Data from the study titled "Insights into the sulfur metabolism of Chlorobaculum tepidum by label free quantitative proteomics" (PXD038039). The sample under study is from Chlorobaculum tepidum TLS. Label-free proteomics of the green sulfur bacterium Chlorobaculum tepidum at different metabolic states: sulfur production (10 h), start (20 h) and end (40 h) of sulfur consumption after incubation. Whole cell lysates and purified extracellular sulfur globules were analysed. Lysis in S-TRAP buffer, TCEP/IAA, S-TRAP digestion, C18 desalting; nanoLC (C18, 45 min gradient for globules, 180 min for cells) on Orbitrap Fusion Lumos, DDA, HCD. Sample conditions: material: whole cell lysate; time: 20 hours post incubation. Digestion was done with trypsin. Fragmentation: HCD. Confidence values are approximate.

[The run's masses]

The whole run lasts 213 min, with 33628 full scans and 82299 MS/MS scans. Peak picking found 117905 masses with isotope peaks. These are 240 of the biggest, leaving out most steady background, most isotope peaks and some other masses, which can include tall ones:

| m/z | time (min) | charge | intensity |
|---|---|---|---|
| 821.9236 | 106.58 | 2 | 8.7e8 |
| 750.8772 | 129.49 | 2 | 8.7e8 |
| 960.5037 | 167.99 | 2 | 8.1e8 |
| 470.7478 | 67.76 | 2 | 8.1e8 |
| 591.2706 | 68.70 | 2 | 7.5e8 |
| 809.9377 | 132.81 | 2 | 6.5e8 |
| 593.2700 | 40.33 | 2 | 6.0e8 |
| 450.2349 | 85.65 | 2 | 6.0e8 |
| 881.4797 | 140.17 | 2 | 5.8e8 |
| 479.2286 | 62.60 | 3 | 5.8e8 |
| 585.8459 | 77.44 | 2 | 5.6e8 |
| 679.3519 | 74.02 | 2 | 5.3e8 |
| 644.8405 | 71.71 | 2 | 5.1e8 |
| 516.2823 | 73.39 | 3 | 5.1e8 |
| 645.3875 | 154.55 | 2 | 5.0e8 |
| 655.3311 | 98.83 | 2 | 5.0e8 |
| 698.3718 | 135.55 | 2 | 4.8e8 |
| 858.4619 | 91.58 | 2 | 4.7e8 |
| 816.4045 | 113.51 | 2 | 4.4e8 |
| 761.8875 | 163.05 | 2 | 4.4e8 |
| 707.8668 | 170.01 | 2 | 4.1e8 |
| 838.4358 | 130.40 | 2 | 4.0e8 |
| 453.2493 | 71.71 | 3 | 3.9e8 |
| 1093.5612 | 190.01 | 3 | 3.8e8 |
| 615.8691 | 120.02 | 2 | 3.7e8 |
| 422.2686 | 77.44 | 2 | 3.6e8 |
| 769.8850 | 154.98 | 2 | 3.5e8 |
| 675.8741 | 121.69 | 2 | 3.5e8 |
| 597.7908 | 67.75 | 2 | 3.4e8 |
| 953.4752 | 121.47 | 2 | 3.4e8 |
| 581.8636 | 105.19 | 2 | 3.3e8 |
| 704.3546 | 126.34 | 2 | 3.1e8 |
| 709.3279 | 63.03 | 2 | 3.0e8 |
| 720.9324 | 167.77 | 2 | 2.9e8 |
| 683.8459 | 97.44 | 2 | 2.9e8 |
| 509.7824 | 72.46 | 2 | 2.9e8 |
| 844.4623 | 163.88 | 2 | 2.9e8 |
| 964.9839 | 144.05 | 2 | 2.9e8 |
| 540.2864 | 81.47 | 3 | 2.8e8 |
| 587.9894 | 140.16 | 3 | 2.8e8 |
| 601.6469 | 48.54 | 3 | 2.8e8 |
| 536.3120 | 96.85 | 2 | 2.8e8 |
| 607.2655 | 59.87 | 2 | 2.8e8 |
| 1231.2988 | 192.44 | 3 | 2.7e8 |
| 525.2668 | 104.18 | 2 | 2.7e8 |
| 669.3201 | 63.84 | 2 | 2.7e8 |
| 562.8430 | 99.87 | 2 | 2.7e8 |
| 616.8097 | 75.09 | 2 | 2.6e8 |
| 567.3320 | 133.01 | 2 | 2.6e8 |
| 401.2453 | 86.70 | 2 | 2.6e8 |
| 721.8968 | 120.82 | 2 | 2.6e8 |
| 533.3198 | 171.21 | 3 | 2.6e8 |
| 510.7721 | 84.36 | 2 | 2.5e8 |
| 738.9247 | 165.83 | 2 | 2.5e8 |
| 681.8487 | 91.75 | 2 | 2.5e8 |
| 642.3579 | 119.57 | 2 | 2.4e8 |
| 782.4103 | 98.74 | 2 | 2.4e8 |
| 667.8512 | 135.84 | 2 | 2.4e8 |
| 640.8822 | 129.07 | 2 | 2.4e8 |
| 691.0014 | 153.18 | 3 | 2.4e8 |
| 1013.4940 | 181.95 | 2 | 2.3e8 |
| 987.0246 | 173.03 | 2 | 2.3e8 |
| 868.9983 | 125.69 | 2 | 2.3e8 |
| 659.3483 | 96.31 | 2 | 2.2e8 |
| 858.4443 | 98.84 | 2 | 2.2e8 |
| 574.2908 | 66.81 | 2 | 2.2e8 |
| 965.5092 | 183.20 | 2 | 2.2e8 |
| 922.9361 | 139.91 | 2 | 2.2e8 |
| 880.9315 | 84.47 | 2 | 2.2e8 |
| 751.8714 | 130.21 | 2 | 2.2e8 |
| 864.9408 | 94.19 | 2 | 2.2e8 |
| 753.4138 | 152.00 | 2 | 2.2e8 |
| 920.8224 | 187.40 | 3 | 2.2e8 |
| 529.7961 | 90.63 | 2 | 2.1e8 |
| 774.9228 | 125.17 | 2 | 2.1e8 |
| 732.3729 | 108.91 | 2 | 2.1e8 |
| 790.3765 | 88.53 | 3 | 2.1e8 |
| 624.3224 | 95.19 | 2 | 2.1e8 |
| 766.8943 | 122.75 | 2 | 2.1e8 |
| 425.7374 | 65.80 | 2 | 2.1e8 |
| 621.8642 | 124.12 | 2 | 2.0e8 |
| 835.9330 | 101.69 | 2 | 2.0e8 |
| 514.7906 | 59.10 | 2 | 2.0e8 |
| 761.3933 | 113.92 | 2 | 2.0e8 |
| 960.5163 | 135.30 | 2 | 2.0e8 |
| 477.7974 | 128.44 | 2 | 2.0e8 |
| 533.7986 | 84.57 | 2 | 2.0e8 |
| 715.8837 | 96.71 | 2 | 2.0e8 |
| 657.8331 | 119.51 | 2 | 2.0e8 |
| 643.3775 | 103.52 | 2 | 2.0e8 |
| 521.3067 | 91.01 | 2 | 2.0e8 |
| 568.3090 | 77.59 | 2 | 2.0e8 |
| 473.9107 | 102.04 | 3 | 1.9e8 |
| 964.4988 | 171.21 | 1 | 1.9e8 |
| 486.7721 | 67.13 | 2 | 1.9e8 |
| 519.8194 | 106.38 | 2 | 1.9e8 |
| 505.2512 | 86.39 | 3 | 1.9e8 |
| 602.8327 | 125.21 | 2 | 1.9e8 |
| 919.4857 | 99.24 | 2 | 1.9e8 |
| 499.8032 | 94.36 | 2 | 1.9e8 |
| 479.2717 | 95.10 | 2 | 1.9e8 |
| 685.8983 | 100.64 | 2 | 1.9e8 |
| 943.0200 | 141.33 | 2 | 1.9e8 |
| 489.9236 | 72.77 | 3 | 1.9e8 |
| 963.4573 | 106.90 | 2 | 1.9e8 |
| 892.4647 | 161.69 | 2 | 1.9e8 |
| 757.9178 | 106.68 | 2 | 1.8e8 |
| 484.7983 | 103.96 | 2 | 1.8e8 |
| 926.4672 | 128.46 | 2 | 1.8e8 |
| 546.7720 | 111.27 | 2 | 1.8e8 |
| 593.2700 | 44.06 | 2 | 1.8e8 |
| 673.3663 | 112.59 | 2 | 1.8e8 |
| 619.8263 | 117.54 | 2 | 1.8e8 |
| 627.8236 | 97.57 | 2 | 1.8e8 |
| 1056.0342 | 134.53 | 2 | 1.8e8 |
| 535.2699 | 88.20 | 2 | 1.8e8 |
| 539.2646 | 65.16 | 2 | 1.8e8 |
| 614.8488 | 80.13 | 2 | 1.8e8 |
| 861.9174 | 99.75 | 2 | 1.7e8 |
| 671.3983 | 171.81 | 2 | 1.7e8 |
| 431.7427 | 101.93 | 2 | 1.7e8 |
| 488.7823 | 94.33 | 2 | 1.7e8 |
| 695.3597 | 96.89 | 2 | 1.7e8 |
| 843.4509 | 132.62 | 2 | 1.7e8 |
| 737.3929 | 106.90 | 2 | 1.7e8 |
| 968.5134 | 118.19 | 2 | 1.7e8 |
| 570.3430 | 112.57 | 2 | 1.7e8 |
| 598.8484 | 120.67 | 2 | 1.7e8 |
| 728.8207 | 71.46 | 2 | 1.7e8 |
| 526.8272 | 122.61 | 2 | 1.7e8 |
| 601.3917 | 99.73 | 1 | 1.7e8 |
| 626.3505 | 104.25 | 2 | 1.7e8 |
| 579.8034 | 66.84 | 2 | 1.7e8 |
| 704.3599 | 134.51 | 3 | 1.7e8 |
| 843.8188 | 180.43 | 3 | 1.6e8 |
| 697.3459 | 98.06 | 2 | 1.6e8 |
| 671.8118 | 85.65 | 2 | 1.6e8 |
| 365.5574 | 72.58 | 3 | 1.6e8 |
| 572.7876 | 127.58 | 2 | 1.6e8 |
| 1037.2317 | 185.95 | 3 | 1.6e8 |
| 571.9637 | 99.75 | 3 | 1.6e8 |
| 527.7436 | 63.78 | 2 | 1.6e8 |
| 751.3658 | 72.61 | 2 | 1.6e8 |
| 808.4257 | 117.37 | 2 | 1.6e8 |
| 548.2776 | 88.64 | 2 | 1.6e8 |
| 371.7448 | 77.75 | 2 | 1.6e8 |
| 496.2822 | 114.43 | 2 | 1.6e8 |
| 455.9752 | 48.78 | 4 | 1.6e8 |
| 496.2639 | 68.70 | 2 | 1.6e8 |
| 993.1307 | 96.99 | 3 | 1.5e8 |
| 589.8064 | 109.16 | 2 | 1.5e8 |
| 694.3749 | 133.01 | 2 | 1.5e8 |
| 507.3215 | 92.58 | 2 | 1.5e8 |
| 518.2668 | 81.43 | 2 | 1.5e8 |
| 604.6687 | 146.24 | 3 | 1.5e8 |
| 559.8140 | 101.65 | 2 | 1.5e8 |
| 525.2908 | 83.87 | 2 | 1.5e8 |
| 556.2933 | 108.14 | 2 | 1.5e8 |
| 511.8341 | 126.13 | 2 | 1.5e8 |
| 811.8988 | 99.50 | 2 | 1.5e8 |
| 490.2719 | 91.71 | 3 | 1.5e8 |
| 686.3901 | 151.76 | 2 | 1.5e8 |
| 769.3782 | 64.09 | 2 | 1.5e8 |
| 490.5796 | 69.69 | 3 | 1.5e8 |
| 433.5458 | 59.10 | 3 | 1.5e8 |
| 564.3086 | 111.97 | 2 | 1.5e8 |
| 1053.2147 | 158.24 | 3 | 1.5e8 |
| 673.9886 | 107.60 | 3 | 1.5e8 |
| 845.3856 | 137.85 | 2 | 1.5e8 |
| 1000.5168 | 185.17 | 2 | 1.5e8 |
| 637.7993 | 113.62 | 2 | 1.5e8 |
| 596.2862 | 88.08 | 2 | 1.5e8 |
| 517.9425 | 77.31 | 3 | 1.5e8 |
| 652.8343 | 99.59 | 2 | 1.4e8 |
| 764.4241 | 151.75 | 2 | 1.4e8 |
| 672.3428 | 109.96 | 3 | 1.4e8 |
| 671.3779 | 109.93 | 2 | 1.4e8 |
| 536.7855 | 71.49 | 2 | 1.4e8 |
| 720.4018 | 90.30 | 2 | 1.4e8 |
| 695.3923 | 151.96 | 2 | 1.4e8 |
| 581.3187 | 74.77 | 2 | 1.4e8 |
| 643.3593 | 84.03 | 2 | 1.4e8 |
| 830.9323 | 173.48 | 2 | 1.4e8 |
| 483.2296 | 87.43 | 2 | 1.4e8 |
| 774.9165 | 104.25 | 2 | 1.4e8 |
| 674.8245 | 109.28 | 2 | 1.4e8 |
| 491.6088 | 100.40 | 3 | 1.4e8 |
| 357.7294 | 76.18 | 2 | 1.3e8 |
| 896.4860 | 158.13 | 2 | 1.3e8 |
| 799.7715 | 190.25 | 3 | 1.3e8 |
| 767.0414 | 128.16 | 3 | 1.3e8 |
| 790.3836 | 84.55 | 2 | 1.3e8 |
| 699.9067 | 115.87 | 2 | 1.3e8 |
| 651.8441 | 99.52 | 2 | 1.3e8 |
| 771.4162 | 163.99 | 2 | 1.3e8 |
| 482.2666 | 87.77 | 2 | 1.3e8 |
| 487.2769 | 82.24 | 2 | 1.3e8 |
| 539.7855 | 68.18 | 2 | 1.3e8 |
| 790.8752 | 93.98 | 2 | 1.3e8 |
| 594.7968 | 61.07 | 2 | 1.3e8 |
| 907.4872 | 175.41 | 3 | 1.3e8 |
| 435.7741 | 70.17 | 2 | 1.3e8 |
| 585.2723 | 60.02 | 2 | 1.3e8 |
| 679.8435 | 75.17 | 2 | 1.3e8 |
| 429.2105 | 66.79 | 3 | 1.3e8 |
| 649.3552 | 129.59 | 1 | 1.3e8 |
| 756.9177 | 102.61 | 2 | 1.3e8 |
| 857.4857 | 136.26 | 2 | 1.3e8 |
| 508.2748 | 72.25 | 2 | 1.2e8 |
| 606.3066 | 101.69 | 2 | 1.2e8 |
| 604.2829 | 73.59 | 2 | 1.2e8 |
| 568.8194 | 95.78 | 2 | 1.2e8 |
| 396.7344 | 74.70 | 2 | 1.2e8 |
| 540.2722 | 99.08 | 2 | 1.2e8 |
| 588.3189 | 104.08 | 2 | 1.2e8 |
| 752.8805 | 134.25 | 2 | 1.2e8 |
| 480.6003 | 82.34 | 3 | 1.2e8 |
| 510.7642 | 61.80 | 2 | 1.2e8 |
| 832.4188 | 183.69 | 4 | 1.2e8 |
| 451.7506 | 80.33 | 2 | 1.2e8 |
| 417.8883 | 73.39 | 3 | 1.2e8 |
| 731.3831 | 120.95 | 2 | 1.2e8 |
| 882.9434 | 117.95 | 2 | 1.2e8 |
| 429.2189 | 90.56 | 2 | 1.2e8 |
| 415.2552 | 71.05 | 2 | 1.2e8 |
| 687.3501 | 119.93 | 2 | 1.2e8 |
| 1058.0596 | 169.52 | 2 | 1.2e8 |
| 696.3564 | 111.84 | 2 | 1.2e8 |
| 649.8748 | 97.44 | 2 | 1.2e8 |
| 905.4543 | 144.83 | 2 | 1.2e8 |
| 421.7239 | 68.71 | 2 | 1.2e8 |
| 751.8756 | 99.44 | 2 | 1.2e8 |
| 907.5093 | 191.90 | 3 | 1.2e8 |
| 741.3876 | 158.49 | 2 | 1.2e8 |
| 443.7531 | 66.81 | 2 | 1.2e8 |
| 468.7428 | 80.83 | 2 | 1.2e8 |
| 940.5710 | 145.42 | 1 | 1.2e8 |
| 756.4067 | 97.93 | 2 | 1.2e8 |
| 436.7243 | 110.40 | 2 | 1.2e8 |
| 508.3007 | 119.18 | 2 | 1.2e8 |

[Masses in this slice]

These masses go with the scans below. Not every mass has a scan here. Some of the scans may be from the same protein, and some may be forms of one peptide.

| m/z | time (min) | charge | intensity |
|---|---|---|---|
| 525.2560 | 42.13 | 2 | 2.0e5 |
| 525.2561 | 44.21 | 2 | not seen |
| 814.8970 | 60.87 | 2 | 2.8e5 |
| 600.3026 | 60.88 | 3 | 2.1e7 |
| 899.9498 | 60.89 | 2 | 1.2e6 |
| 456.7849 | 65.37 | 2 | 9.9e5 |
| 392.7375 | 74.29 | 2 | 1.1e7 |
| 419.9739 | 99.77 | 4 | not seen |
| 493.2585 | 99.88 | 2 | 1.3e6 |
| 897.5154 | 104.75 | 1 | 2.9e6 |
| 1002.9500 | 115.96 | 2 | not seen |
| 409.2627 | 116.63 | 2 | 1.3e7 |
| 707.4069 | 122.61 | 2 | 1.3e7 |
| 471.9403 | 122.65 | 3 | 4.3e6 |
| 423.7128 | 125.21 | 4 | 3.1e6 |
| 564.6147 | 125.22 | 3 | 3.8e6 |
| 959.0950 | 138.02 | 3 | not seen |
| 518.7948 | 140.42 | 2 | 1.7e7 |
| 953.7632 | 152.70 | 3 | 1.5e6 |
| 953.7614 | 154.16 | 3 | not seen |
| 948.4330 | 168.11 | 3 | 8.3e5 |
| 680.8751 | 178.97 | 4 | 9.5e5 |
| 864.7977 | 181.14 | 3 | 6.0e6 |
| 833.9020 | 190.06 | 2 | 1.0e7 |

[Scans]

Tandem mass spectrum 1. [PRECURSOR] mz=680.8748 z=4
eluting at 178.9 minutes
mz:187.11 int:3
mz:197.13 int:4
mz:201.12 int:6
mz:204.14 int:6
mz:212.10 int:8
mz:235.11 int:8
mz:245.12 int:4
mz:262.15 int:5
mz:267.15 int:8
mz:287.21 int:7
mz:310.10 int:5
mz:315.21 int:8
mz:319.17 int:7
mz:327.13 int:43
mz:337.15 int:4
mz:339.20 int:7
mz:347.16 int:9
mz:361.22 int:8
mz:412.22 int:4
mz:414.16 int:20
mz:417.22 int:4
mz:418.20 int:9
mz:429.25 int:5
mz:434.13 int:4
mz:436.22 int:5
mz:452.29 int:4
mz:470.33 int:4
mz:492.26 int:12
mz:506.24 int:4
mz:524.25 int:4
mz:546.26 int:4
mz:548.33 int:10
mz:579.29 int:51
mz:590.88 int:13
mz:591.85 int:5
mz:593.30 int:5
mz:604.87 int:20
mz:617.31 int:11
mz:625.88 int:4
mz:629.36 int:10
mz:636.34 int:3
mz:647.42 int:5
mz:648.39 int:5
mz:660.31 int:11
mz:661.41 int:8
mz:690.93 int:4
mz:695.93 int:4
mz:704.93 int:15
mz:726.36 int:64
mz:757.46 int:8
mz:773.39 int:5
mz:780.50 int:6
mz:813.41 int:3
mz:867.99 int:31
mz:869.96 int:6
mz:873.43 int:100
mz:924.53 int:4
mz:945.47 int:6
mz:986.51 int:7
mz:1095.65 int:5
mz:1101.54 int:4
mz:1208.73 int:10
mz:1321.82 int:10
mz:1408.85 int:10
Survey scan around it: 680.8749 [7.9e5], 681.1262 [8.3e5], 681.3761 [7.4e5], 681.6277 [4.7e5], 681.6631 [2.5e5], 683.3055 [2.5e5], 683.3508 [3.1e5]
Peak annotations:
262.15 → y2
361.22 → y3
492.26 → y4
579.29 → y5
726.36 → y6
873.43 → y7
986.51 → y8
1101.54 → y9
813.41 → y14^2+
429.25 → b4
629.36 → b6
757.46 → b7
1095.65 → b11
548.33 → b11^2+
1208.73 → b12
604.87 → b12^2+
1321.82 → b13
661.41 → b13^2+
1408.85 → b14
704.93 → b14^2+
867.99 → b17^2+
924.53 → b18^2+
245.12 → y2-NH3
412.22 → b4-NH3
695.93 → b14-H2O^2+
187.11 → VS internal
197.13 → PV internal
201.12 → SL internal
212.10 → PN internal
235.11 → FS internal
327.13 → PND internal
339.20 → PVAA internal
414.16 → SPND internal
452.29 → PVAAI internal
Putative IDs:
  KSNVSLKPVAAIISPNDIFFSMVSR: 0.99
Source protein: Protoporphyrinogen oxidase, putative (CT1898, Q8KB91)

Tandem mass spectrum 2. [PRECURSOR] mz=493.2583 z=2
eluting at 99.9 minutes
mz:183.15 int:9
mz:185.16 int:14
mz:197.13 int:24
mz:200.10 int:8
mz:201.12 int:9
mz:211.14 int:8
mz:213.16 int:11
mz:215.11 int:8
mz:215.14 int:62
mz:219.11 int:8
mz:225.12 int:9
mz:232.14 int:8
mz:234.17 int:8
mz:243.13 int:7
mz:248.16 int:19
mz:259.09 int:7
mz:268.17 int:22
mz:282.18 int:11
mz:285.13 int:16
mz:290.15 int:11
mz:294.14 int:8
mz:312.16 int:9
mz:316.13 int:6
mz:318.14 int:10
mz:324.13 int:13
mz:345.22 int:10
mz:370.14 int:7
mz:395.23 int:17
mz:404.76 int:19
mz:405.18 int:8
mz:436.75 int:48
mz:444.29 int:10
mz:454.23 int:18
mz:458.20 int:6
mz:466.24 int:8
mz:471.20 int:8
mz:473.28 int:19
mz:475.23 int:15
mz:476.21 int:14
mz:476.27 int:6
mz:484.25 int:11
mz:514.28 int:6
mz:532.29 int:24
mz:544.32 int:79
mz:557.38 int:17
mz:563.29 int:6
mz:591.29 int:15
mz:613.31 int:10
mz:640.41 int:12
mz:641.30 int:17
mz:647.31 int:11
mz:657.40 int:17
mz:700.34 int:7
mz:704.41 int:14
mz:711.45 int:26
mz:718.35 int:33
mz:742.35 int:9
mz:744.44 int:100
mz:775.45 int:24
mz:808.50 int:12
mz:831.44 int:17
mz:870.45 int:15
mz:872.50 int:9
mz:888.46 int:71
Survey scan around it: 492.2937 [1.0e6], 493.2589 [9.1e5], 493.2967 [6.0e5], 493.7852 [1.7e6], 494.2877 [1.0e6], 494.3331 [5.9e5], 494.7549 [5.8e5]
Peak annotations:
248.16 → y2
395.23 → y3
532.29 → y4
647.31 → y5
718.35 → y6
831.44 → y7
888.46 → y8
268.17 → b3
454.23 → b5
591.29 → b6
514.28 → y4-H2O
700.34 → y6-H2O
870.45 → y8-H2O
563.29 → a6
484.25 → parent-H2O^2+
324.13 → ADH internal
471.20 → ADHF internal
Putative IDs:
  PGLADHFTK: 0.99
Source protein: Protoporphyrinogen oxidase, putative (CT1898, Q8KB91)

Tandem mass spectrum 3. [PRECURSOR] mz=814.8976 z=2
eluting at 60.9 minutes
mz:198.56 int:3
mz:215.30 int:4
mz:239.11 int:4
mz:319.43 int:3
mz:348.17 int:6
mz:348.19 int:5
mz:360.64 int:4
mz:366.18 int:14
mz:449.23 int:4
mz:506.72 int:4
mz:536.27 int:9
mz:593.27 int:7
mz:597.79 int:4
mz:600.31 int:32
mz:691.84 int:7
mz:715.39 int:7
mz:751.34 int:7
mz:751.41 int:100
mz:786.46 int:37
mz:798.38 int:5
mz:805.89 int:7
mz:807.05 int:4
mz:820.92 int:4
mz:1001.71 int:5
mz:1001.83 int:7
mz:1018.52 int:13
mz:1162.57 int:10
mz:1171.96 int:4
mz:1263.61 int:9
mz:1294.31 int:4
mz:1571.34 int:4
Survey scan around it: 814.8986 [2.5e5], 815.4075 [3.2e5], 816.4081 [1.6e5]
Peak annotations:
348.19 → y4
449.23 → y5
536.27 → y6
1018.52 → y11
1162.57 → y13
1263.61 → y14
366.18 → b3
691.84 → y15-H2O^2+
348.17 → b3-H2O
593.27 → b6-H2O
805.89 → parent-H2O^2+
Putative IDs:
  EVHTGSPAQSVSTSGGK: 0.90
Source protein: Protoporphyrinogen oxidase, putative (CT1898, Q8KB91)

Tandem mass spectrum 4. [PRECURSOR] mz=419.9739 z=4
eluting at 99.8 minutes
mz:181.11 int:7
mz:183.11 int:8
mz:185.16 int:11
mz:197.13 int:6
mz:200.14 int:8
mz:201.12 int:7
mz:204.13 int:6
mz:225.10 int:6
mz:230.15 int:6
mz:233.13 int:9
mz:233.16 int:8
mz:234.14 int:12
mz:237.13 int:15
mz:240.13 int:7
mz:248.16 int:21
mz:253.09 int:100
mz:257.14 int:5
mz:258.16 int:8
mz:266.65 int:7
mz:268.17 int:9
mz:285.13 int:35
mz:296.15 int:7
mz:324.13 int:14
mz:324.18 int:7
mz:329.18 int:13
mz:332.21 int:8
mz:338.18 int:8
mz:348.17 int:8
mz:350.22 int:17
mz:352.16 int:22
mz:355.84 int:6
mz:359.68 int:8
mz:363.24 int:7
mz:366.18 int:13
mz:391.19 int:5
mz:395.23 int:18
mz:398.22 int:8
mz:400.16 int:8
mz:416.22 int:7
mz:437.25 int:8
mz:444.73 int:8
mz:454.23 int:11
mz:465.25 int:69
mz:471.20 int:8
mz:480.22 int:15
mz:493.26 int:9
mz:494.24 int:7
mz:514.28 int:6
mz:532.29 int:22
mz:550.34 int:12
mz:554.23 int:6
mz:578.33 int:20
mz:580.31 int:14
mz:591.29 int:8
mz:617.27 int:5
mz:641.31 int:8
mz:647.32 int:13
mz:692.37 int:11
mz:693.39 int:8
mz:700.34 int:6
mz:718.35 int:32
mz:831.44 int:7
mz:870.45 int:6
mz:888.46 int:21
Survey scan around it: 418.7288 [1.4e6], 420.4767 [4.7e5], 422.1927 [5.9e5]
Against scan 2, this peptide measures about 691.36 Da heavier. Shared peaks include scan 2's y2, y3, y4, y5, y6, y7 and y8.
Peak annotations:
248.16 → y2
395.23 → y3
532.29 → y4
266.65 → y4^2+
647.32 → y5
718.35 → y6
359.68 → y6^2+
831.44 → y7
416.22 → y7^2+
888.46 → y8
444.73 → y8^2+
493.26 → y9^2+
329.18 → y9^3+
350.22 → b3
465.25 → b4
233.13 → b4^2+
578.33 → b5
692.37 → b6
230.15 → y2-H2O
514.28 → y4-H2O
700.34 → y6-H2O
870.45 → y8-H2O
332.21 → b3-H2O
185.16 → a2
437.25 → a4
550.34 → a5
225.10 → HD-CO internal
237.13 → VH internal
253.09 → HD internal
257.14 → HF-CO internal
268.17 → PGL internal
285.13 → HF internal
324.13 → ADH internal
352.16 → VHD internal
366.18 → HDI internal
400.16 → DHF internal
454.23 → PGLAD internal
471.20 → ADHF internal
480.22 → HDIN internal
591.29 → PGLADH internal
Putative IDs:
  LVHDINPGLADHFTK: 0.99
Source protein: Protoporphyrinogen oxidase, putative (CT1898, Q8KB91)

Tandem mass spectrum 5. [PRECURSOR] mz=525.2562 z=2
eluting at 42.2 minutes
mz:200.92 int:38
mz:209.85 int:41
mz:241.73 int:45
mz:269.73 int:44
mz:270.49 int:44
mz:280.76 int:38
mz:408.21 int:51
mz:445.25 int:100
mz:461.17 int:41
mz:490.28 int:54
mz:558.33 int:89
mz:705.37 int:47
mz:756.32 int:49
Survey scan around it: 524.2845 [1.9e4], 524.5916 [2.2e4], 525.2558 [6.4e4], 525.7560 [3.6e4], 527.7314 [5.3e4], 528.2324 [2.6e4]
Peak annotations:
445.25 → y4
558.33 → y5
705.37 → y6
Putative IDs:
  TDQM[Oxidation]LGNVR: 0.90
Source protein: Protoporphyrinogen oxidase, putative (CT1898, Q8KB91)

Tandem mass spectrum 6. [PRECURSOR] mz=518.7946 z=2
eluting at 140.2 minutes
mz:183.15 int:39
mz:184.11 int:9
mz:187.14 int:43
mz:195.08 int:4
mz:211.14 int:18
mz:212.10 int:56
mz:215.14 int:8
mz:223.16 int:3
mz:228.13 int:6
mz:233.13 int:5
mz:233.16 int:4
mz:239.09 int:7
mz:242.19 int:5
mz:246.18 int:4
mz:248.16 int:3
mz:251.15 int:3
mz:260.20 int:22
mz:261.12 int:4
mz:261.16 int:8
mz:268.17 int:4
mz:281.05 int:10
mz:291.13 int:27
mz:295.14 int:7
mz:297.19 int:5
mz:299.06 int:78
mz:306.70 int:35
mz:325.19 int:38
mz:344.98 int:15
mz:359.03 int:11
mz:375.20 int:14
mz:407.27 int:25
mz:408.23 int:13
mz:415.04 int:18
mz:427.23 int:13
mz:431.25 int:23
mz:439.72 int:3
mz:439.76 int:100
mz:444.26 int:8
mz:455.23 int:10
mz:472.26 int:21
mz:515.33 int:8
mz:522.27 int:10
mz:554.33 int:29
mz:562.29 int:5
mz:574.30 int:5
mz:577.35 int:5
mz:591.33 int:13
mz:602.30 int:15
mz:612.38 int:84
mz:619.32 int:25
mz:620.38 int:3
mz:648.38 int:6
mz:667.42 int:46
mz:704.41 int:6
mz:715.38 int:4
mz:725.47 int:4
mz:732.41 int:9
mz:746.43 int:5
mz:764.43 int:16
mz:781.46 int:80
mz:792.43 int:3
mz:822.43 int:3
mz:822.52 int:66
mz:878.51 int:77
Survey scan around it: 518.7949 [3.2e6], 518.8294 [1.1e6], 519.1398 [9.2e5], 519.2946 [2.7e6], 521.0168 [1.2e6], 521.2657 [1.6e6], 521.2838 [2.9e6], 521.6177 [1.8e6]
Peak annotations:
260.20 → y2
407.27 → y3
554.33 → y4
667.42 → y5
781.46 → y6
878.51 → y7
439.76 → y7^2+
242.19 → y2-H2O
764.43 → y6-NH3
431.25 → y7-NH3^2+
228.13 → a3
325.19 → PNL internal
375.20 → NLF internal
408.23 → LFF internal
472.26 → PNLF internal
522.27 → NLFF internal
619.32 → PNLFF internal
732.41 → PNLFFL internal
Putative IDs:
  SAPNLFFLK: 0.99
Source protein: Protoporphyrinogen oxidase, putative (CT1898, Q8KB91)
Another precursor seems to contribute: TIPLPGILGR (2+), giving b2 215.14, y5 515.33, y6 612.38, y7 725.47, y8 822.52

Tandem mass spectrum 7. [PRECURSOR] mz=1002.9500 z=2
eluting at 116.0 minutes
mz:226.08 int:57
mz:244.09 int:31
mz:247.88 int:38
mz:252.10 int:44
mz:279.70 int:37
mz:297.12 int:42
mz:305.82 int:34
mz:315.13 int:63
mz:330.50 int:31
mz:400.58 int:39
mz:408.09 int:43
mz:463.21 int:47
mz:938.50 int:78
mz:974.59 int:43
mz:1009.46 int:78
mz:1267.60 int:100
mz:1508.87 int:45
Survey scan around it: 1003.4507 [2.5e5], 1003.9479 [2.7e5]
Peak annotations:
463.21 → y4
1009.46 → y9
244.09 → b2
315.13 → b3
226.08 → b2-H2O
297.12 → b3-H2O
Putative IDs:
  ENAVGGSFFSPQFSSNSDK: 0.60
  anything else: 0.40
Source protein: Protoporphyrinogen oxidase, putative (CT1898, Q8KB91), if the peptide is right

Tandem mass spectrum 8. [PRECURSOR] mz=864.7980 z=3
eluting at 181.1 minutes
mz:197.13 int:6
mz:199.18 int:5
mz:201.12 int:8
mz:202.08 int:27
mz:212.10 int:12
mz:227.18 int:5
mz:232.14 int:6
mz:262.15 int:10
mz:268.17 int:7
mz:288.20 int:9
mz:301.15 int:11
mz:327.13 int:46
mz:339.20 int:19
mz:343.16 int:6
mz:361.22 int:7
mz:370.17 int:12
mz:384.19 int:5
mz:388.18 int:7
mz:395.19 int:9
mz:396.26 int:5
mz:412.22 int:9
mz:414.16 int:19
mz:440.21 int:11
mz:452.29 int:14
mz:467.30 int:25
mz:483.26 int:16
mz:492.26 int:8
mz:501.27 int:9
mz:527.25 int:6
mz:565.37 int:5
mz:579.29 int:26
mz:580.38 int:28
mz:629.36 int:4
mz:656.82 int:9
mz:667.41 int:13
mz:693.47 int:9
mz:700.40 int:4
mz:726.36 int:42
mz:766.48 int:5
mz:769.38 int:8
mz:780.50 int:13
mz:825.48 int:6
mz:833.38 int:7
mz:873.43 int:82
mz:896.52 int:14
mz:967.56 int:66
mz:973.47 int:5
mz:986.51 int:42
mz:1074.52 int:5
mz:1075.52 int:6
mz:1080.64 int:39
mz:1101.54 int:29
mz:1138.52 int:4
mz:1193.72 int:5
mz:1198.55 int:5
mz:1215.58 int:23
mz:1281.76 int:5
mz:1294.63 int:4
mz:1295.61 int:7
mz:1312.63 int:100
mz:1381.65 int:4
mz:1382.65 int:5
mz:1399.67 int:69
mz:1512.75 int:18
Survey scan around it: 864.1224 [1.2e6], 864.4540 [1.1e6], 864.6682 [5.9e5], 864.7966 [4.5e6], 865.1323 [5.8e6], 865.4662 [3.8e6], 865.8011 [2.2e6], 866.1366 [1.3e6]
Compared with scan 1, this peptide measures about 128.10 Da lighter. Shared peaks include scan 1's y2, y3, y4, y5, y6, y7, y8 and y9. Shifted by that mass: scan 1's b4 to 301.15 (b3 here), b6 to 501.27 (b5 here), b7 to 629.36 (b6 here), b11 to 967.56 (b10 here), b12 to 1080.64 (b11 here).
Peak annotations:
262.15 → y2
361.22 → y3
492.26 → y4
579.29 → y5
726.36 → y6
873.43 → y7
986.51 → y8
1101.54 → y9
1215.58 → y10
1312.63 → y11
656.82 → y11^2+
1399.67 → y12
1512.75 → y13
202.08 → b2
301.15 → b3
388.18 → b4
501.27 → b5
629.36 → b6
825.48 → b8
896.52 → b9
967.56 → b10
1080.64 → b11
1193.72 → b12
1198.55 → y10-NH3
1294.63 → y11-H2O
1295.61 → y11-NH3
1381.65 → y12-H2O
1382.65 → y12-NH3
370.17 → b4-H2O
483.26 → b5-H2O
197.13 → PV internal
199.18 → II-CO internal
201.12 → SL internal
212.10 → PN internal
227.18 → II internal
268.17 → PVA internal
327.13 → PND internal
339.20 → PVAA internal
343.16 → NDI internal
396.26 → KPVA internal
412.22 → ISPN internal
414.16 → SPND internal
440.21 → PNDI internal
452.29 → PVAAI internal
565.37 → PVAAII internal
Putative IDs:
  SNVSLKPVAAIISPNDIFFSMVSR: 0.99
Source protein: Protoporphyrinogen oxidase, putative (CT1898, Q8KB91)

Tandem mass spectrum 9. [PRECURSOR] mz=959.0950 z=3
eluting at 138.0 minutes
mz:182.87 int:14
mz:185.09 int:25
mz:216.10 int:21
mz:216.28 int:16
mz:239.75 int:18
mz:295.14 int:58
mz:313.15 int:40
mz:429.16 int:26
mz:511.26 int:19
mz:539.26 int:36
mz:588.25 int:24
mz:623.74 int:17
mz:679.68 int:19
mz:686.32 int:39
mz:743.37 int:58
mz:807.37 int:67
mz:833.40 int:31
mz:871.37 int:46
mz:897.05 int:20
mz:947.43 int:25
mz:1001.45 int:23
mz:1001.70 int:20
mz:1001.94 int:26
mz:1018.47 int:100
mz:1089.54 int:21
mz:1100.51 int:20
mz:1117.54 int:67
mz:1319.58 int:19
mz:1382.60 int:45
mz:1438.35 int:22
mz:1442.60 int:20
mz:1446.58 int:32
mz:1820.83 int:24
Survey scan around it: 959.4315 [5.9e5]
Peak annotations:
588.25 → y4
871.37 → y7
1446.58 → y12
216.10 → b2
539.26 → b5
686.32 → b6
833.40 → b7
947.43 → b8
1018.47 → b9
1117.54 → b10
807.37 → y7-CH4SO
1382.60 → y12-CH4SO
1001.45 → b9-NH3
1100.51 → b10-NH3
511.26 → a5
1089.54 → a10
185.09 → PS internal
295.14 → PSQ-H2O internal
313.15 → PSQ internal
429.16 → PTDD internal
Putative IDs:
  NTVSHFFNAVPSQPTDDFPADM[Oxidation]M[Oxidation]FK: 0.90
Source protein: Protoporphyrinogen oxidase, putative (CT1898, Q8KB91)

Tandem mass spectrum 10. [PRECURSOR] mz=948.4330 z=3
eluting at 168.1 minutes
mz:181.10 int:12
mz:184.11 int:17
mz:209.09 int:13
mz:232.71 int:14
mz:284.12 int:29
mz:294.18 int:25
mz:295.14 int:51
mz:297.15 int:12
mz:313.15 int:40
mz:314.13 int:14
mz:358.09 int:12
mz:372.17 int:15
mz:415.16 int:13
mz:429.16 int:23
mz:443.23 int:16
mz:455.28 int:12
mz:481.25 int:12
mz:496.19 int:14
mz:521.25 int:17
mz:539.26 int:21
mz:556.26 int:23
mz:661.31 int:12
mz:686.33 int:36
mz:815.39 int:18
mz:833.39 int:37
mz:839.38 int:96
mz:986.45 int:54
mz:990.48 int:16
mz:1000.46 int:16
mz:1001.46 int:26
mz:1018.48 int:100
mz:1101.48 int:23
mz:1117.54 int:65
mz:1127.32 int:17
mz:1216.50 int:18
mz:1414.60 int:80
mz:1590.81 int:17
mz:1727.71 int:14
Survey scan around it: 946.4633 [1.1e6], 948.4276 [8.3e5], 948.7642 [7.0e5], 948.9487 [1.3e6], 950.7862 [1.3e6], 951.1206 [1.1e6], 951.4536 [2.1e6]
Relative to scan 9, the neutral mass is about 31.99 Da lighter. Shared peaks include scan 9's b5, b6, b7, b9 and b10. Moved by the same mass: that scan's y4 to 556.26, y7 to 839.38, y12 to 1414.60.
Peak annotations:
294.18 → y2
556.26 → y4
839.38 → y7
986.45 → y8
1101.48 → y9
1216.50 → y10
1414.60 → y12
539.26 → b5
686.33 → b6
833.39 → b7
1018.48 → b9
1117.54 → b10
297.15 → b3-H2O
521.25 → b5-H2O
815.39 → b7-H2O
1000.46 → b9-H2O
990.48 → a9
284.12 → PAD internal
295.14 → PSQ-H2O internal
313.15 → PSQ internal
314.13 → PTD internal
372.17 → SHF internal
415.16 → PADM internal
429.16 → PTDD internal
Putative IDs:
  NTVSHFFNAVPSQPTDDFPADMMFK: 0.99
Source protein: Protoporphyrinogen oxidase, putative (CT1898, Q8KB91)

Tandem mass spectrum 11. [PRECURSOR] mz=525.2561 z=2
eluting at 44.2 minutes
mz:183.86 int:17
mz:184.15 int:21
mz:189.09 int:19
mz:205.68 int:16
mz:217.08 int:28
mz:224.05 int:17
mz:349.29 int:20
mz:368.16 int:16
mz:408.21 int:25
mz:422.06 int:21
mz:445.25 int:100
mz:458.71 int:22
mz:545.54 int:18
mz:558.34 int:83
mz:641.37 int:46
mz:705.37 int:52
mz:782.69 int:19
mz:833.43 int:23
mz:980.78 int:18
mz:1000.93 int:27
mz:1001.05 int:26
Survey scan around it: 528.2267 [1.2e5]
Same precursor as scan 5, but 2 min later. Recurring here: that scan's y4, y5 and y6.
Peak annotations:
445.25 → y4
558.34 → y5
705.37 → y6
833.43 → y7
217.08 → b2
641.37 → y6-CH4SO
189.09 → a2
Putative IDs:
  TDQM[Oxidation]LGNVR: 0.99
Source protein: Protoporphyrinogen oxidase, putative (CT1898, Q8KB91)

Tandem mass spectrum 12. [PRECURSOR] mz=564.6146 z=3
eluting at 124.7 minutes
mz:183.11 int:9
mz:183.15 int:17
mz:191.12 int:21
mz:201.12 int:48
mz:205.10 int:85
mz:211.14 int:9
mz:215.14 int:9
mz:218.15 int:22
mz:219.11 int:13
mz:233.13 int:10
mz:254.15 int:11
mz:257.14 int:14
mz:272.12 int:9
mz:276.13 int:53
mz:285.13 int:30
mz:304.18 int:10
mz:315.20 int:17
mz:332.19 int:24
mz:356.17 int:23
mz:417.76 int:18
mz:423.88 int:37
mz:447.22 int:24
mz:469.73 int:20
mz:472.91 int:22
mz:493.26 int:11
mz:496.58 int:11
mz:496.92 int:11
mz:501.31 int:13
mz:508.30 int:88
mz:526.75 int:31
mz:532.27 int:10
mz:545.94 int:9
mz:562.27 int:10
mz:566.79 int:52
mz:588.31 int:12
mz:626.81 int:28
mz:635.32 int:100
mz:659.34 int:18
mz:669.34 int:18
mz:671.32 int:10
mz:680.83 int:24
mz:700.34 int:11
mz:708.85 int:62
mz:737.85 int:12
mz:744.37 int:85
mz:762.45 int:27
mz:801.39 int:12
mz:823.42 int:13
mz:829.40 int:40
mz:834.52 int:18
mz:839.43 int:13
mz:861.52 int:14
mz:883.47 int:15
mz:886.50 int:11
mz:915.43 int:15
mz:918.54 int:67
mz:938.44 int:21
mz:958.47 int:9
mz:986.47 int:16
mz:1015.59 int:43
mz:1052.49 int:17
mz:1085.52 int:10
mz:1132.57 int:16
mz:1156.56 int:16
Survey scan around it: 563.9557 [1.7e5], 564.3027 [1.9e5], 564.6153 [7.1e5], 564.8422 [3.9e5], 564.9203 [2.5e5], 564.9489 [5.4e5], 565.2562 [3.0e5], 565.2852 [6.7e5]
Peak annotations:
218.15 → y2
332.19 → y3
447.22 → y4
829.40 → y8
493.26 → y9^2+
1132.57 → y10
566.79 → y10^2+
635.32 → y11^2+
708.85 → y12^2+
472.91 → y12^3+
744.37 → y13^2+
496.58 → y13^3+
205.10 → b2
276.13 → b3
680.83 → b12^2+
737.85 → b13^2+
201.12 → y2-NH3
626.81 → y11-NH3^2+
700.34 → y12-NH3^2+
191.12 → FA-CO internal
219.11 → FA internal
257.14 → FH-CO internal
285.13 → FH internal
304.18 → FR internal
356.17 → AFH internal
588.31 → FHFR internal
496.92 → y13^3+ iso1
Putative IDs:
  GFAFHFRPGLDDNAK: 0.99
Source protein: Protoporphyrinogen oxidase, putative (CT1898, Q8KB91)

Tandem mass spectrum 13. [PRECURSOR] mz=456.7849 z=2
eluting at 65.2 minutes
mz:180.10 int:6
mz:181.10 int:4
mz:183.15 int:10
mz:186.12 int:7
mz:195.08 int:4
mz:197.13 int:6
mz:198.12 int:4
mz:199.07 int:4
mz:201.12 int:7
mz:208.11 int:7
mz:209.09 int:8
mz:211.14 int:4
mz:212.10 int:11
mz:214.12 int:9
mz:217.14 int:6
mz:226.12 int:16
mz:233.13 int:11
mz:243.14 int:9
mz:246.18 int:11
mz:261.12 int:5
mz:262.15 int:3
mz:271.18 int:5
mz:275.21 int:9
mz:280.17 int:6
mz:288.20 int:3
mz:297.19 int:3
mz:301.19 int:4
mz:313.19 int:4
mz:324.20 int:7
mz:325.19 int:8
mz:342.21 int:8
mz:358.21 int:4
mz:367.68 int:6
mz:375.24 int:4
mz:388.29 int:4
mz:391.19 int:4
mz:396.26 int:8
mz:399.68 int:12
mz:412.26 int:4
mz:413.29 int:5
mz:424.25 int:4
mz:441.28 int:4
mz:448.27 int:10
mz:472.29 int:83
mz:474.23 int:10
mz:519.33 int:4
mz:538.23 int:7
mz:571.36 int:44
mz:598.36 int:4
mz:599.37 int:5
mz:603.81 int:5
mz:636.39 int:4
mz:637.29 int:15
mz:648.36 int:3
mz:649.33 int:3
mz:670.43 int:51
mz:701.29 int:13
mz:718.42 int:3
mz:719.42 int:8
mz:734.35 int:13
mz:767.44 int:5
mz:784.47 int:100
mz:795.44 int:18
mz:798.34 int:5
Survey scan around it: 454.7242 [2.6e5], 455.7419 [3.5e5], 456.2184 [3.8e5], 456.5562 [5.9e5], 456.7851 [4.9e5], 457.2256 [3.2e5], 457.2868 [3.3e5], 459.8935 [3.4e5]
Peak annotations:
288.20 → y2
375.24 → y3
472.29 → y4
571.36 → y5
670.43 → y6
784.47 → y7
243.14 → b2
342.21 → b3
441.28 → b4
313.19 → b6^2+
271.18 → y2-NH3
358.21 → y3-NH3
767.44 → y7-NH3
226.12 → b2-NH3
324.20 → b3-H2O
325.19 → b3-NH3
424.25 → b4-NH3
413.29 → a4
448.27 → parent-NH3^2+
186.12 → NV-CO internal
197.13 → VP internal
201.12 → SL internal
214.12 → NV internal
Putative IDs:
  KNVVPSLR: 0.99
Source protein: Protoporphyrinogen oxidase, putative (CT1898, Q8KB91)

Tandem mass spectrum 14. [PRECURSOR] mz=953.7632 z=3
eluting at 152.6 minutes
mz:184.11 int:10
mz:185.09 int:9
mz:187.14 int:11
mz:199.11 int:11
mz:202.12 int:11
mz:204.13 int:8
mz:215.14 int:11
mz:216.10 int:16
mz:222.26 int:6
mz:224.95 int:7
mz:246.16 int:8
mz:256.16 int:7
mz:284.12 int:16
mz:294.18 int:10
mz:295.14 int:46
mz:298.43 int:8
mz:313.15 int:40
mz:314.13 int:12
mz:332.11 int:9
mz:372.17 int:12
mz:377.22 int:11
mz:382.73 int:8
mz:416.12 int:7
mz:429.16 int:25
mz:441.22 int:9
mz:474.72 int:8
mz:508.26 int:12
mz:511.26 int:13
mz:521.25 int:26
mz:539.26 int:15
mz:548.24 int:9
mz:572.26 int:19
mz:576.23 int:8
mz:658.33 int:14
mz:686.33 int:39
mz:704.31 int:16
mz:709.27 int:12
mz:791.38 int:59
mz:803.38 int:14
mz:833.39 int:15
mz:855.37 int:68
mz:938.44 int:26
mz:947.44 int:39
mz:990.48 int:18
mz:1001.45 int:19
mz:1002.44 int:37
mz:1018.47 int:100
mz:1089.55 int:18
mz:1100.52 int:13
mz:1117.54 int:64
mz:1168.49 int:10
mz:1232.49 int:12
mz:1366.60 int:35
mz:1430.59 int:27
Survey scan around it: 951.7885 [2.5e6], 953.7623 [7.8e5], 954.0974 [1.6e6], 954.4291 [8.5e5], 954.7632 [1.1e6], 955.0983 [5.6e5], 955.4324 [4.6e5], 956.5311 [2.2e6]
Against scan 9, this peptide measures about 16.00 Da lighter. Shared peaks include scan 9's b2, b5, b6, b7, b8, b9 and b10. Shifted by that mass: scan 9's y4 to 572.26, y7 to 855.37, y12 to 1430.59.
Peak annotations:
294.18 → y2
441.22 → y3
572.26 → y4
855.37 → y7
1002.44 → y8
1232.49 → y10
1430.59 → y12
216.10 → b2
539.26 → b5
686.33 → b6
833.39 → b7
947.44 → b8
1018.47 → b9
1117.54 → b10
377.22 → y3-CH4SO
508.26 → y4-CH4SO
791.38 → y7-CH4SO
938.44 → y8-CH4SO
1168.49 → y10-CH4SO
1366.60 → y12-CH4SO
521.25 → b5-H2O
1001.45 → b9-NH3
1100.52 → b10-NH3
511.26 → a5
658.33 → a6
990.48 → a9
1089.55 → a10
185.09 → PS internal
199.11 → PT internal
284.12 → PAD internal
295.14 → PSQ-H2O internal
313.15 → PSQ internal
314.13 → PTD internal
332.11 → TDD internal
372.17 → SHF internal
429.16 → PTDD internal
576.23 → PTDDF internal
709.27 → PADMM[Oxidation]F internal
Putative IDs:
  NTVSHFFNAVPSQPTDDFPADMM[Oxidation]FK: 0.90
  NTVSHFFNAVPSQPTDDFPADM[Oxidation]MFK: 0.10
The doubt is over which residue is modified.
Source protein: Protoporphyrinogen oxidase, putative (CT1898, Q8KB91)

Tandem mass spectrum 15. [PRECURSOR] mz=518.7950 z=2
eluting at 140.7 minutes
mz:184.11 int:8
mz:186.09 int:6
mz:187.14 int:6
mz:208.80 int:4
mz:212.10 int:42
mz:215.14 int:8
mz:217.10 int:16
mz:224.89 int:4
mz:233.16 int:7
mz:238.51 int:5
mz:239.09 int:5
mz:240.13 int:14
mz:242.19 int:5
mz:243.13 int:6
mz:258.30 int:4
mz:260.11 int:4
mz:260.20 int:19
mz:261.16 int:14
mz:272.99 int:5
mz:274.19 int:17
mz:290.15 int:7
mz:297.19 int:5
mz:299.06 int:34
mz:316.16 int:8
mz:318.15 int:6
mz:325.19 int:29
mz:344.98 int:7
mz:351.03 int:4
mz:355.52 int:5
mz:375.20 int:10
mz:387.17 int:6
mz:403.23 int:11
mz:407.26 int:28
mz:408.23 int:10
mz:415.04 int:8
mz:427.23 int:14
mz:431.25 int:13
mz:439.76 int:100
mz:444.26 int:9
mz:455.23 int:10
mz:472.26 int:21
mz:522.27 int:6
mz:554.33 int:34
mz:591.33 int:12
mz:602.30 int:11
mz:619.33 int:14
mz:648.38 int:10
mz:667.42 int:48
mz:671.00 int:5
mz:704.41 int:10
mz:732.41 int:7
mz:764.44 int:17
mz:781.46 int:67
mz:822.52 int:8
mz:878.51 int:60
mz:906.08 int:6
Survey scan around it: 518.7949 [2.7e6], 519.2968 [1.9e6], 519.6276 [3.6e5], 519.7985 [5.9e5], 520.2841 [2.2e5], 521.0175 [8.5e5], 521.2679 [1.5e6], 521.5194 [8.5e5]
Same precursor as scan 6. The peaks in common include that scan's y2, y3, y4, y5, y6, y7 and y7^2+.
Peak annotations:
260.20 → y2
407.26 → y3
554.33 → y4
667.42 → y5
781.46 → y6
878.51 → y7
439.76 → y7^2+
242.19 → y2-H2O
764.44 → y6-NH3
431.25 → y7-NH3^2+
184.11 → PN-CO internal
212.10 → PN internal
233.16 → LF-CO internal
261.16 → LF internal
325.19 → PNL internal
375.20 → NLF internal
408.23 → LFF internal
472.26 → PNLF internal
522.27 → NLFF internal
619.33 → PNLFF internal
732.41 → PNLFFL internal
Putative IDs:
  SAPNLFFLK: 0.99
Source protein: Protoporphyrinogen oxidase, putative (CT1898, Q8KB91)

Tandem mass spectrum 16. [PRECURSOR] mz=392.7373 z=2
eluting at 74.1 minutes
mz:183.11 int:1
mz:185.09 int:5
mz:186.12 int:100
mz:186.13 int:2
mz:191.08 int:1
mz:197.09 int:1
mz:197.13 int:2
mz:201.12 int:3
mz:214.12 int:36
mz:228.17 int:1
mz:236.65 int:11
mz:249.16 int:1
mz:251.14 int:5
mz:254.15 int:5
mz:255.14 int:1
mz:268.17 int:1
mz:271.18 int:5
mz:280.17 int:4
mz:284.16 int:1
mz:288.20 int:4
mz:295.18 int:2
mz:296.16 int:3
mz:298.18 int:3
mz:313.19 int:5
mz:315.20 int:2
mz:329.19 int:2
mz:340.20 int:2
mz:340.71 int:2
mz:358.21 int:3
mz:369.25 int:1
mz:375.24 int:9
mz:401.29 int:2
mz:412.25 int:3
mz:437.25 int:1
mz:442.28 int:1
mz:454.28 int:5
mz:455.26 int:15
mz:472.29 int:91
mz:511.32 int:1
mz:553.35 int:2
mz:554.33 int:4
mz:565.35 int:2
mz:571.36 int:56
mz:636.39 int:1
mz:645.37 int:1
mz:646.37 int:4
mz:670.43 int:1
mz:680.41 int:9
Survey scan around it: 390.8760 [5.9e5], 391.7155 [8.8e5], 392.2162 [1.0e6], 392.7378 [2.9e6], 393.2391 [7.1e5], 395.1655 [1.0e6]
Compared with scan 13, the neutral mass is about 128.10 Da lighter. The peaks in common include scan 13's y2, y3, y4, y5 and y6. Moved by the same mass: scan 13's b3 to 214.12 (b2 here), b4 to 313.19 (b3 here).
Peak annotations:
288.20 → y2
375.24 → y3
472.29 → y4
236.65 → y4^2+
571.36 → y5
670.43 → y6
214.12 → b2
313.19 → b3
271.18 → y2-NH3
358.21 → y3-NH3
454.28 → y4-H2O
455.26 → y4-NH3
553.35 → y5-H2O
554.33 → y5-NH3
197.09 → b2-NH3
295.18 → b3-H2O
296.16 → b3-NH3
186.12 → a2
183.11 → SL-H2O internal
185.09 → PS internal
197.13 → VP internal
201.12 → SL internal
280.17 → PSL-H2O internal
284.16 → VPS internal
298.18 → PSL internal
Putative IDs:
  NVVPSLR: 0.99
Source protein: Protoporphyrinogen oxidase, putative (CT1898, Q8KB91)

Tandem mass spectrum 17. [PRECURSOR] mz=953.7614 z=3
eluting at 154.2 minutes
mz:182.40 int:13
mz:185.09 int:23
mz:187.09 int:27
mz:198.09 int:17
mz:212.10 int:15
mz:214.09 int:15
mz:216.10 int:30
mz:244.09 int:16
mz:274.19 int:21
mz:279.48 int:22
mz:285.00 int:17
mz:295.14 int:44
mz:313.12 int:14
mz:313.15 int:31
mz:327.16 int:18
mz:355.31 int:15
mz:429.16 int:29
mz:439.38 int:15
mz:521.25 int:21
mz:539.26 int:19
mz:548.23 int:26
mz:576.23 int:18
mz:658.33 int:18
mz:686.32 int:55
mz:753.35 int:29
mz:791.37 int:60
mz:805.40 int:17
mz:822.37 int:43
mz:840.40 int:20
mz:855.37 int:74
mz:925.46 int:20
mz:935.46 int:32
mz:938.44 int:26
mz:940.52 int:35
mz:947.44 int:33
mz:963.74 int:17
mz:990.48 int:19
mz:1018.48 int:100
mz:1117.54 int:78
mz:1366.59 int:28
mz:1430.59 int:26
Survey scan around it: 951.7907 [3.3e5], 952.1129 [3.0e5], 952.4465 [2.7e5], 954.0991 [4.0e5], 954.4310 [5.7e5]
Peak annotations:
855.37 → y7
1430.59 → y12
216.10 → b2
539.26 → b5
686.32 → b6
947.44 → b8
1018.48 → b9
1117.54 → b10
791.37 → y7-CH4SO
938.44 → y8-CH4SO
1366.59 → y12-CH4SO
198.09 → b2-H2O
521.25 → b5-H2O
805.40 → b15-H2O^2+
658.33 → a6
990.48 → a9
295.14 → PSQ-H2O internal
313.15 → PSQ internal
327.16 → QPT internal
429.16 → PTDD internal
576.23 → PTDDF internal
Putative IDs:
  NTVSHFFNAVPSQPTDDFPADM[Oxidation]MFK: 0.45
  NTVSHFFNAVPSQPTDDFPADMM[Oxidation]FK: 0.40
The doubt is over which residue is modified.
Source protein: Protoporphyrinogen oxidase, putative (CT1898, Q8KB91)

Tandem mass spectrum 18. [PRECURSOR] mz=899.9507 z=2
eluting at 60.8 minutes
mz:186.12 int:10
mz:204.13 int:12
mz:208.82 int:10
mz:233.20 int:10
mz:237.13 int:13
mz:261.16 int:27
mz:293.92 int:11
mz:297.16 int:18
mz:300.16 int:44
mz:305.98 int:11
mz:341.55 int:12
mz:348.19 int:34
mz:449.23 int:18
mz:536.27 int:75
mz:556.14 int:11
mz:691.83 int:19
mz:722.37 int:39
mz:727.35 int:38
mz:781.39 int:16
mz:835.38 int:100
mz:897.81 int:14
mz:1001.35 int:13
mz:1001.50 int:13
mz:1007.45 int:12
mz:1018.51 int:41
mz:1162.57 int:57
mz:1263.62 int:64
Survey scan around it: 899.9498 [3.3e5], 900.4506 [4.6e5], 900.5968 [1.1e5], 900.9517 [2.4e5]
Relative to scan 3, this peptide measures about 170.11 Da heavier. The two peak together, so the shorter may have broken off the longer in the ion source. The peaks in common include scan 3's y4, y5, y11 and y13.
Peak annotations:
204.13 → y2
261.16 → y3
348.19 → y4
449.23 → y5
722.37 → y8
1018.51 → y11
1162.57 → y13
300.16 → b3
781.39 → b8
186.12 → y2-H2O
691.83 → y15-H2O^2+
237.13 → VH internal
297.16 → PAQ internal
Putative IDs:
  GIEVHTGSPAQSVSTSGGK: 0.99
Source protein: Protoporphyrinogen oxidase, putative (CT1898, Q8KB91)

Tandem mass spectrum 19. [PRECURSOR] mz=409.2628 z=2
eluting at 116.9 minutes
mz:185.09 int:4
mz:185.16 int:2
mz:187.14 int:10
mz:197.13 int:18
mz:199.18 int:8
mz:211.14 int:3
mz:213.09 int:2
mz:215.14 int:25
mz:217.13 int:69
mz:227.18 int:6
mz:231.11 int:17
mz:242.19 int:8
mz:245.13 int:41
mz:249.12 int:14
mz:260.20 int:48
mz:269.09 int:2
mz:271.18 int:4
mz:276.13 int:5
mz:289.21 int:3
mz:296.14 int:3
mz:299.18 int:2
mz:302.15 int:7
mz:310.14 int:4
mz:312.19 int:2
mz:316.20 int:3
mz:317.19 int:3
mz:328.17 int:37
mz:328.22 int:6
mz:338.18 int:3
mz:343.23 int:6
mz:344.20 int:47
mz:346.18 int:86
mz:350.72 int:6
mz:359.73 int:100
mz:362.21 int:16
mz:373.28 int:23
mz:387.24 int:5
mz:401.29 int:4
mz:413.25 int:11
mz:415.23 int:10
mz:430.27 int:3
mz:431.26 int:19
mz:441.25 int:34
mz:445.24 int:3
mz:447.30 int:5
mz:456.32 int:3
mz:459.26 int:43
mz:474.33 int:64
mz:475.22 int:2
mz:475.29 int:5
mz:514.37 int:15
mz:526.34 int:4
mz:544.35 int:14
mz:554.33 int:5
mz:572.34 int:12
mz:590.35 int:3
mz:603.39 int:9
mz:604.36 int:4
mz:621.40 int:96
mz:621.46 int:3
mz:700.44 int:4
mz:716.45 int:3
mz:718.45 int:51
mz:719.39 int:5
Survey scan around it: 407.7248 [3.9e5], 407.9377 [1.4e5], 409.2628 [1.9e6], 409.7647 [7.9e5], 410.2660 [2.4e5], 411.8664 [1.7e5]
Peak annotations:
260.20 → y2
373.28 → y3
474.33 → y4
621.40 → y5
718.45 → y6
359.73 → y6^2+
197.13 → b2
344.20 → b3
445.24 → b4
242.19 → y2-H2O
456.32 → y4-H2O
603.39 → y5-H2O
700.44 → y6-H2O
350.72 → y6-H2O^2+
316.20 → a3
187.14 → TL-CO internal
199.18 → LL-CO internal
215.14 → TL internal
217.13 → PF-CO internal
227.18 → LL internal
231.11 → FT-H2O internal
245.13 → PF internal
249.12 → FT internal
328.17 → PFT-H2O internal
328.22 → TLL internal
346.18 → PFT internal
362.21 → FTL internal
459.26 → PFTL internal
475.29 → FTLL internal
572.34 → PFTLL internal
Putative IDs:
  VPFTLLK: 0.99
Source protein: Protoporphyrinogen oxidase, putative (CT1898, Q8KB91)

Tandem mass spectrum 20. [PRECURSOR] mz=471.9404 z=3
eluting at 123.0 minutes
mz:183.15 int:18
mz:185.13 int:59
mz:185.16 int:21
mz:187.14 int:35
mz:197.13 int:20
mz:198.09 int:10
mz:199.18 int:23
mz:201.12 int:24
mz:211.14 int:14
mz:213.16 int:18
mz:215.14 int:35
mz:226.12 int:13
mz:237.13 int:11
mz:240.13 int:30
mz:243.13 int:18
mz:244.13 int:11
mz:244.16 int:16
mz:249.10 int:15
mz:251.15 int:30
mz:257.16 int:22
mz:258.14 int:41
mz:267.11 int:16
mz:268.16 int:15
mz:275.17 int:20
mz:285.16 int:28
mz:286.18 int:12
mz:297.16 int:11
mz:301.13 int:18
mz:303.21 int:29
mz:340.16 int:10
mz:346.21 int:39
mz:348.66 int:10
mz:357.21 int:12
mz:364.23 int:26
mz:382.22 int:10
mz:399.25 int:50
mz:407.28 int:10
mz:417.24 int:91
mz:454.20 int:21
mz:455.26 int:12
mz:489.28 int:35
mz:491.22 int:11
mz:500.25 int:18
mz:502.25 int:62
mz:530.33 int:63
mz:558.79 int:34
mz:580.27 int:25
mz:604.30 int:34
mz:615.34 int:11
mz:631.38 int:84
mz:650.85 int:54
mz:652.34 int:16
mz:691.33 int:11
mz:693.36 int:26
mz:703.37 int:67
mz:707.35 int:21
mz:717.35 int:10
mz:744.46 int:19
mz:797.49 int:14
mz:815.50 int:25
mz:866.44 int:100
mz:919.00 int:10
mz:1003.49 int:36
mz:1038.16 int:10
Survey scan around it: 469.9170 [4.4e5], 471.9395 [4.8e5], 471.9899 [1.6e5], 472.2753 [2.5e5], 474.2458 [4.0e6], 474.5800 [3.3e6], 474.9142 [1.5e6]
Peak annotations:
275.17 → y2
346.21 → y3
417.24 → y4
530.33 → y5
631.38 → y6
744.46 → y7
815.50 → y8
285.16 → b3
500.25 → b5
258.14 → y2-NH3
797.49 → y8-H2O
399.25 → y8-H2O^2+
652.34 → b7-H2O
257.16 → a3
268.16 → ALT-H2O internal
286.18 → ALT internal
357.21 → TIAA internal
Putative IDs:
  NGLQSVALTIAAQK: 0.99
Source protein: Protoporphyrinogen oxidase, putative (CT1898, Q8KB91)

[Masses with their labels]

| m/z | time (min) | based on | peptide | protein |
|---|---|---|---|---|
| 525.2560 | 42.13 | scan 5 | TDQM[Oxidation]LGNVR | Protoporphyrinogen oxidase, putative (Q8KB91) |
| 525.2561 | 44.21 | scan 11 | TDQM[Oxidation]LGNVR | Protoporphyrinogen oxidase, putative (Q8KB91) |
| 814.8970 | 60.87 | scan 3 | EVHTGSPAQSVSTSGGK | Protoporphyrinogen oxidase, putative (Q8KB91) |
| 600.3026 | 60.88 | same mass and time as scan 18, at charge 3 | GIEVHTGSPAQSVSTSGGK | Protoporphyrinogen oxidase, putative (Q8KB91) |
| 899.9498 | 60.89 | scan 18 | GIEVHTGSPAQSVSTSGGK | Protoporphyrinogen oxidase, putative (Q8KB91) |
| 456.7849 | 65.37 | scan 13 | KNVVPSLR | Protoporphyrinogen oxidase, putative (Q8KB91) |
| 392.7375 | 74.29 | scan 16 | NVVPSLR | Protoporphyrinogen oxidase, putative (Q8KB91) |
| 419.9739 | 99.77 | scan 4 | LVHDINPGLADHFTK | Protoporphyrinogen oxidase, putative (Q8KB91) |
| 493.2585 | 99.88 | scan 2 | PGLADHFTK | Protoporphyrinogen oxidase, putative (Q8KB91) |
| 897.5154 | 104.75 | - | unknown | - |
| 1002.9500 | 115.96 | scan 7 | ENAVGGSFFSPQFSSNSDK (uncertain) | Protoporphyrinogen oxidase, putative (Q8KB91), if the peptide is right |
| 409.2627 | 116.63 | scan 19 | VPFTLLK | Protoporphyrinogen oxidase, putative (Q8KB91) |
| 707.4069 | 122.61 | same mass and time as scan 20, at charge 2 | NGLQSVALTIAAQK | Protoporphyrinogen oxidase, putative (Q8KB91) |
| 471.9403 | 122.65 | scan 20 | NGLQSVALTIAAQK | Protoporphyrinogen oxidase, putative (Q8KB91) |
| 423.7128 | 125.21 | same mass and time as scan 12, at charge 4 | GFAFHFRPGLDDNAK | Protoporphyrinogen oxidase, putative (Q8KB91) |
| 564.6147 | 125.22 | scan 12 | GFAFHFRPGLDDNAK | Protoporphyrinogen oxidase, putative (Q8KB91) |
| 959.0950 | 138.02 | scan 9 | NTVSHFFNAVPSQPTDDFPADM[Oxidation]M[Oxidation]FK | Protoporphyrinogen oxidase, putative (Q8KB91) |
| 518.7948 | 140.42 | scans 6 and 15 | SAPNLFFLK | Protoporphyrinogen oxidase, putative (Q8KB91) |
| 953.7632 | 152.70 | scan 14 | NTVSHFFNAVPSQPTDDFPADMM[Oxidation]FK (site uncertain) | Protoporphyrinogen oxidase, putative (Q8KB91) |
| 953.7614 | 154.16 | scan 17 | NTVSHFFNAVPSQPTDDFPADM[Oxidation]MFK (site uncertain) | Protoporphyrinogen oxidase, putative (Q8KB91) |
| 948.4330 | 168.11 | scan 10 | NTVSHFFNAVPSQPTDDFPADMMFK | Protoporphyrinogen oxidase, putative (Q8KB91) |
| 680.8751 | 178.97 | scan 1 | KSNVSLKPVAAIISPNDIFFSMVSR | Protoporphyrinogen oxidase, putative (Q8KB91) |
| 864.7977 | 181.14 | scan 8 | SNVSLKPVAAIISPNDIFFSMVSR | Protoporphyrinogen oxidase, putative (Q8KB91) |
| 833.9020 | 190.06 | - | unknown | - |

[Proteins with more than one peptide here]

- Scans 1, 2, 3, 4, 5, 6, 8, 9, 10, 11, 12, 13, 14, 15, 16, 17, 18, 19 and 20: 14 peptides of Protoporphyrinogen oxidase, putative (CT1898, Q8KB91). These scans cover residues 89-95, 114-122, 143-167, 183-215, 243-257, 272-296, 306-320, 342-349 and 359-367 of its 399 residues. Scan 7 may belong here too.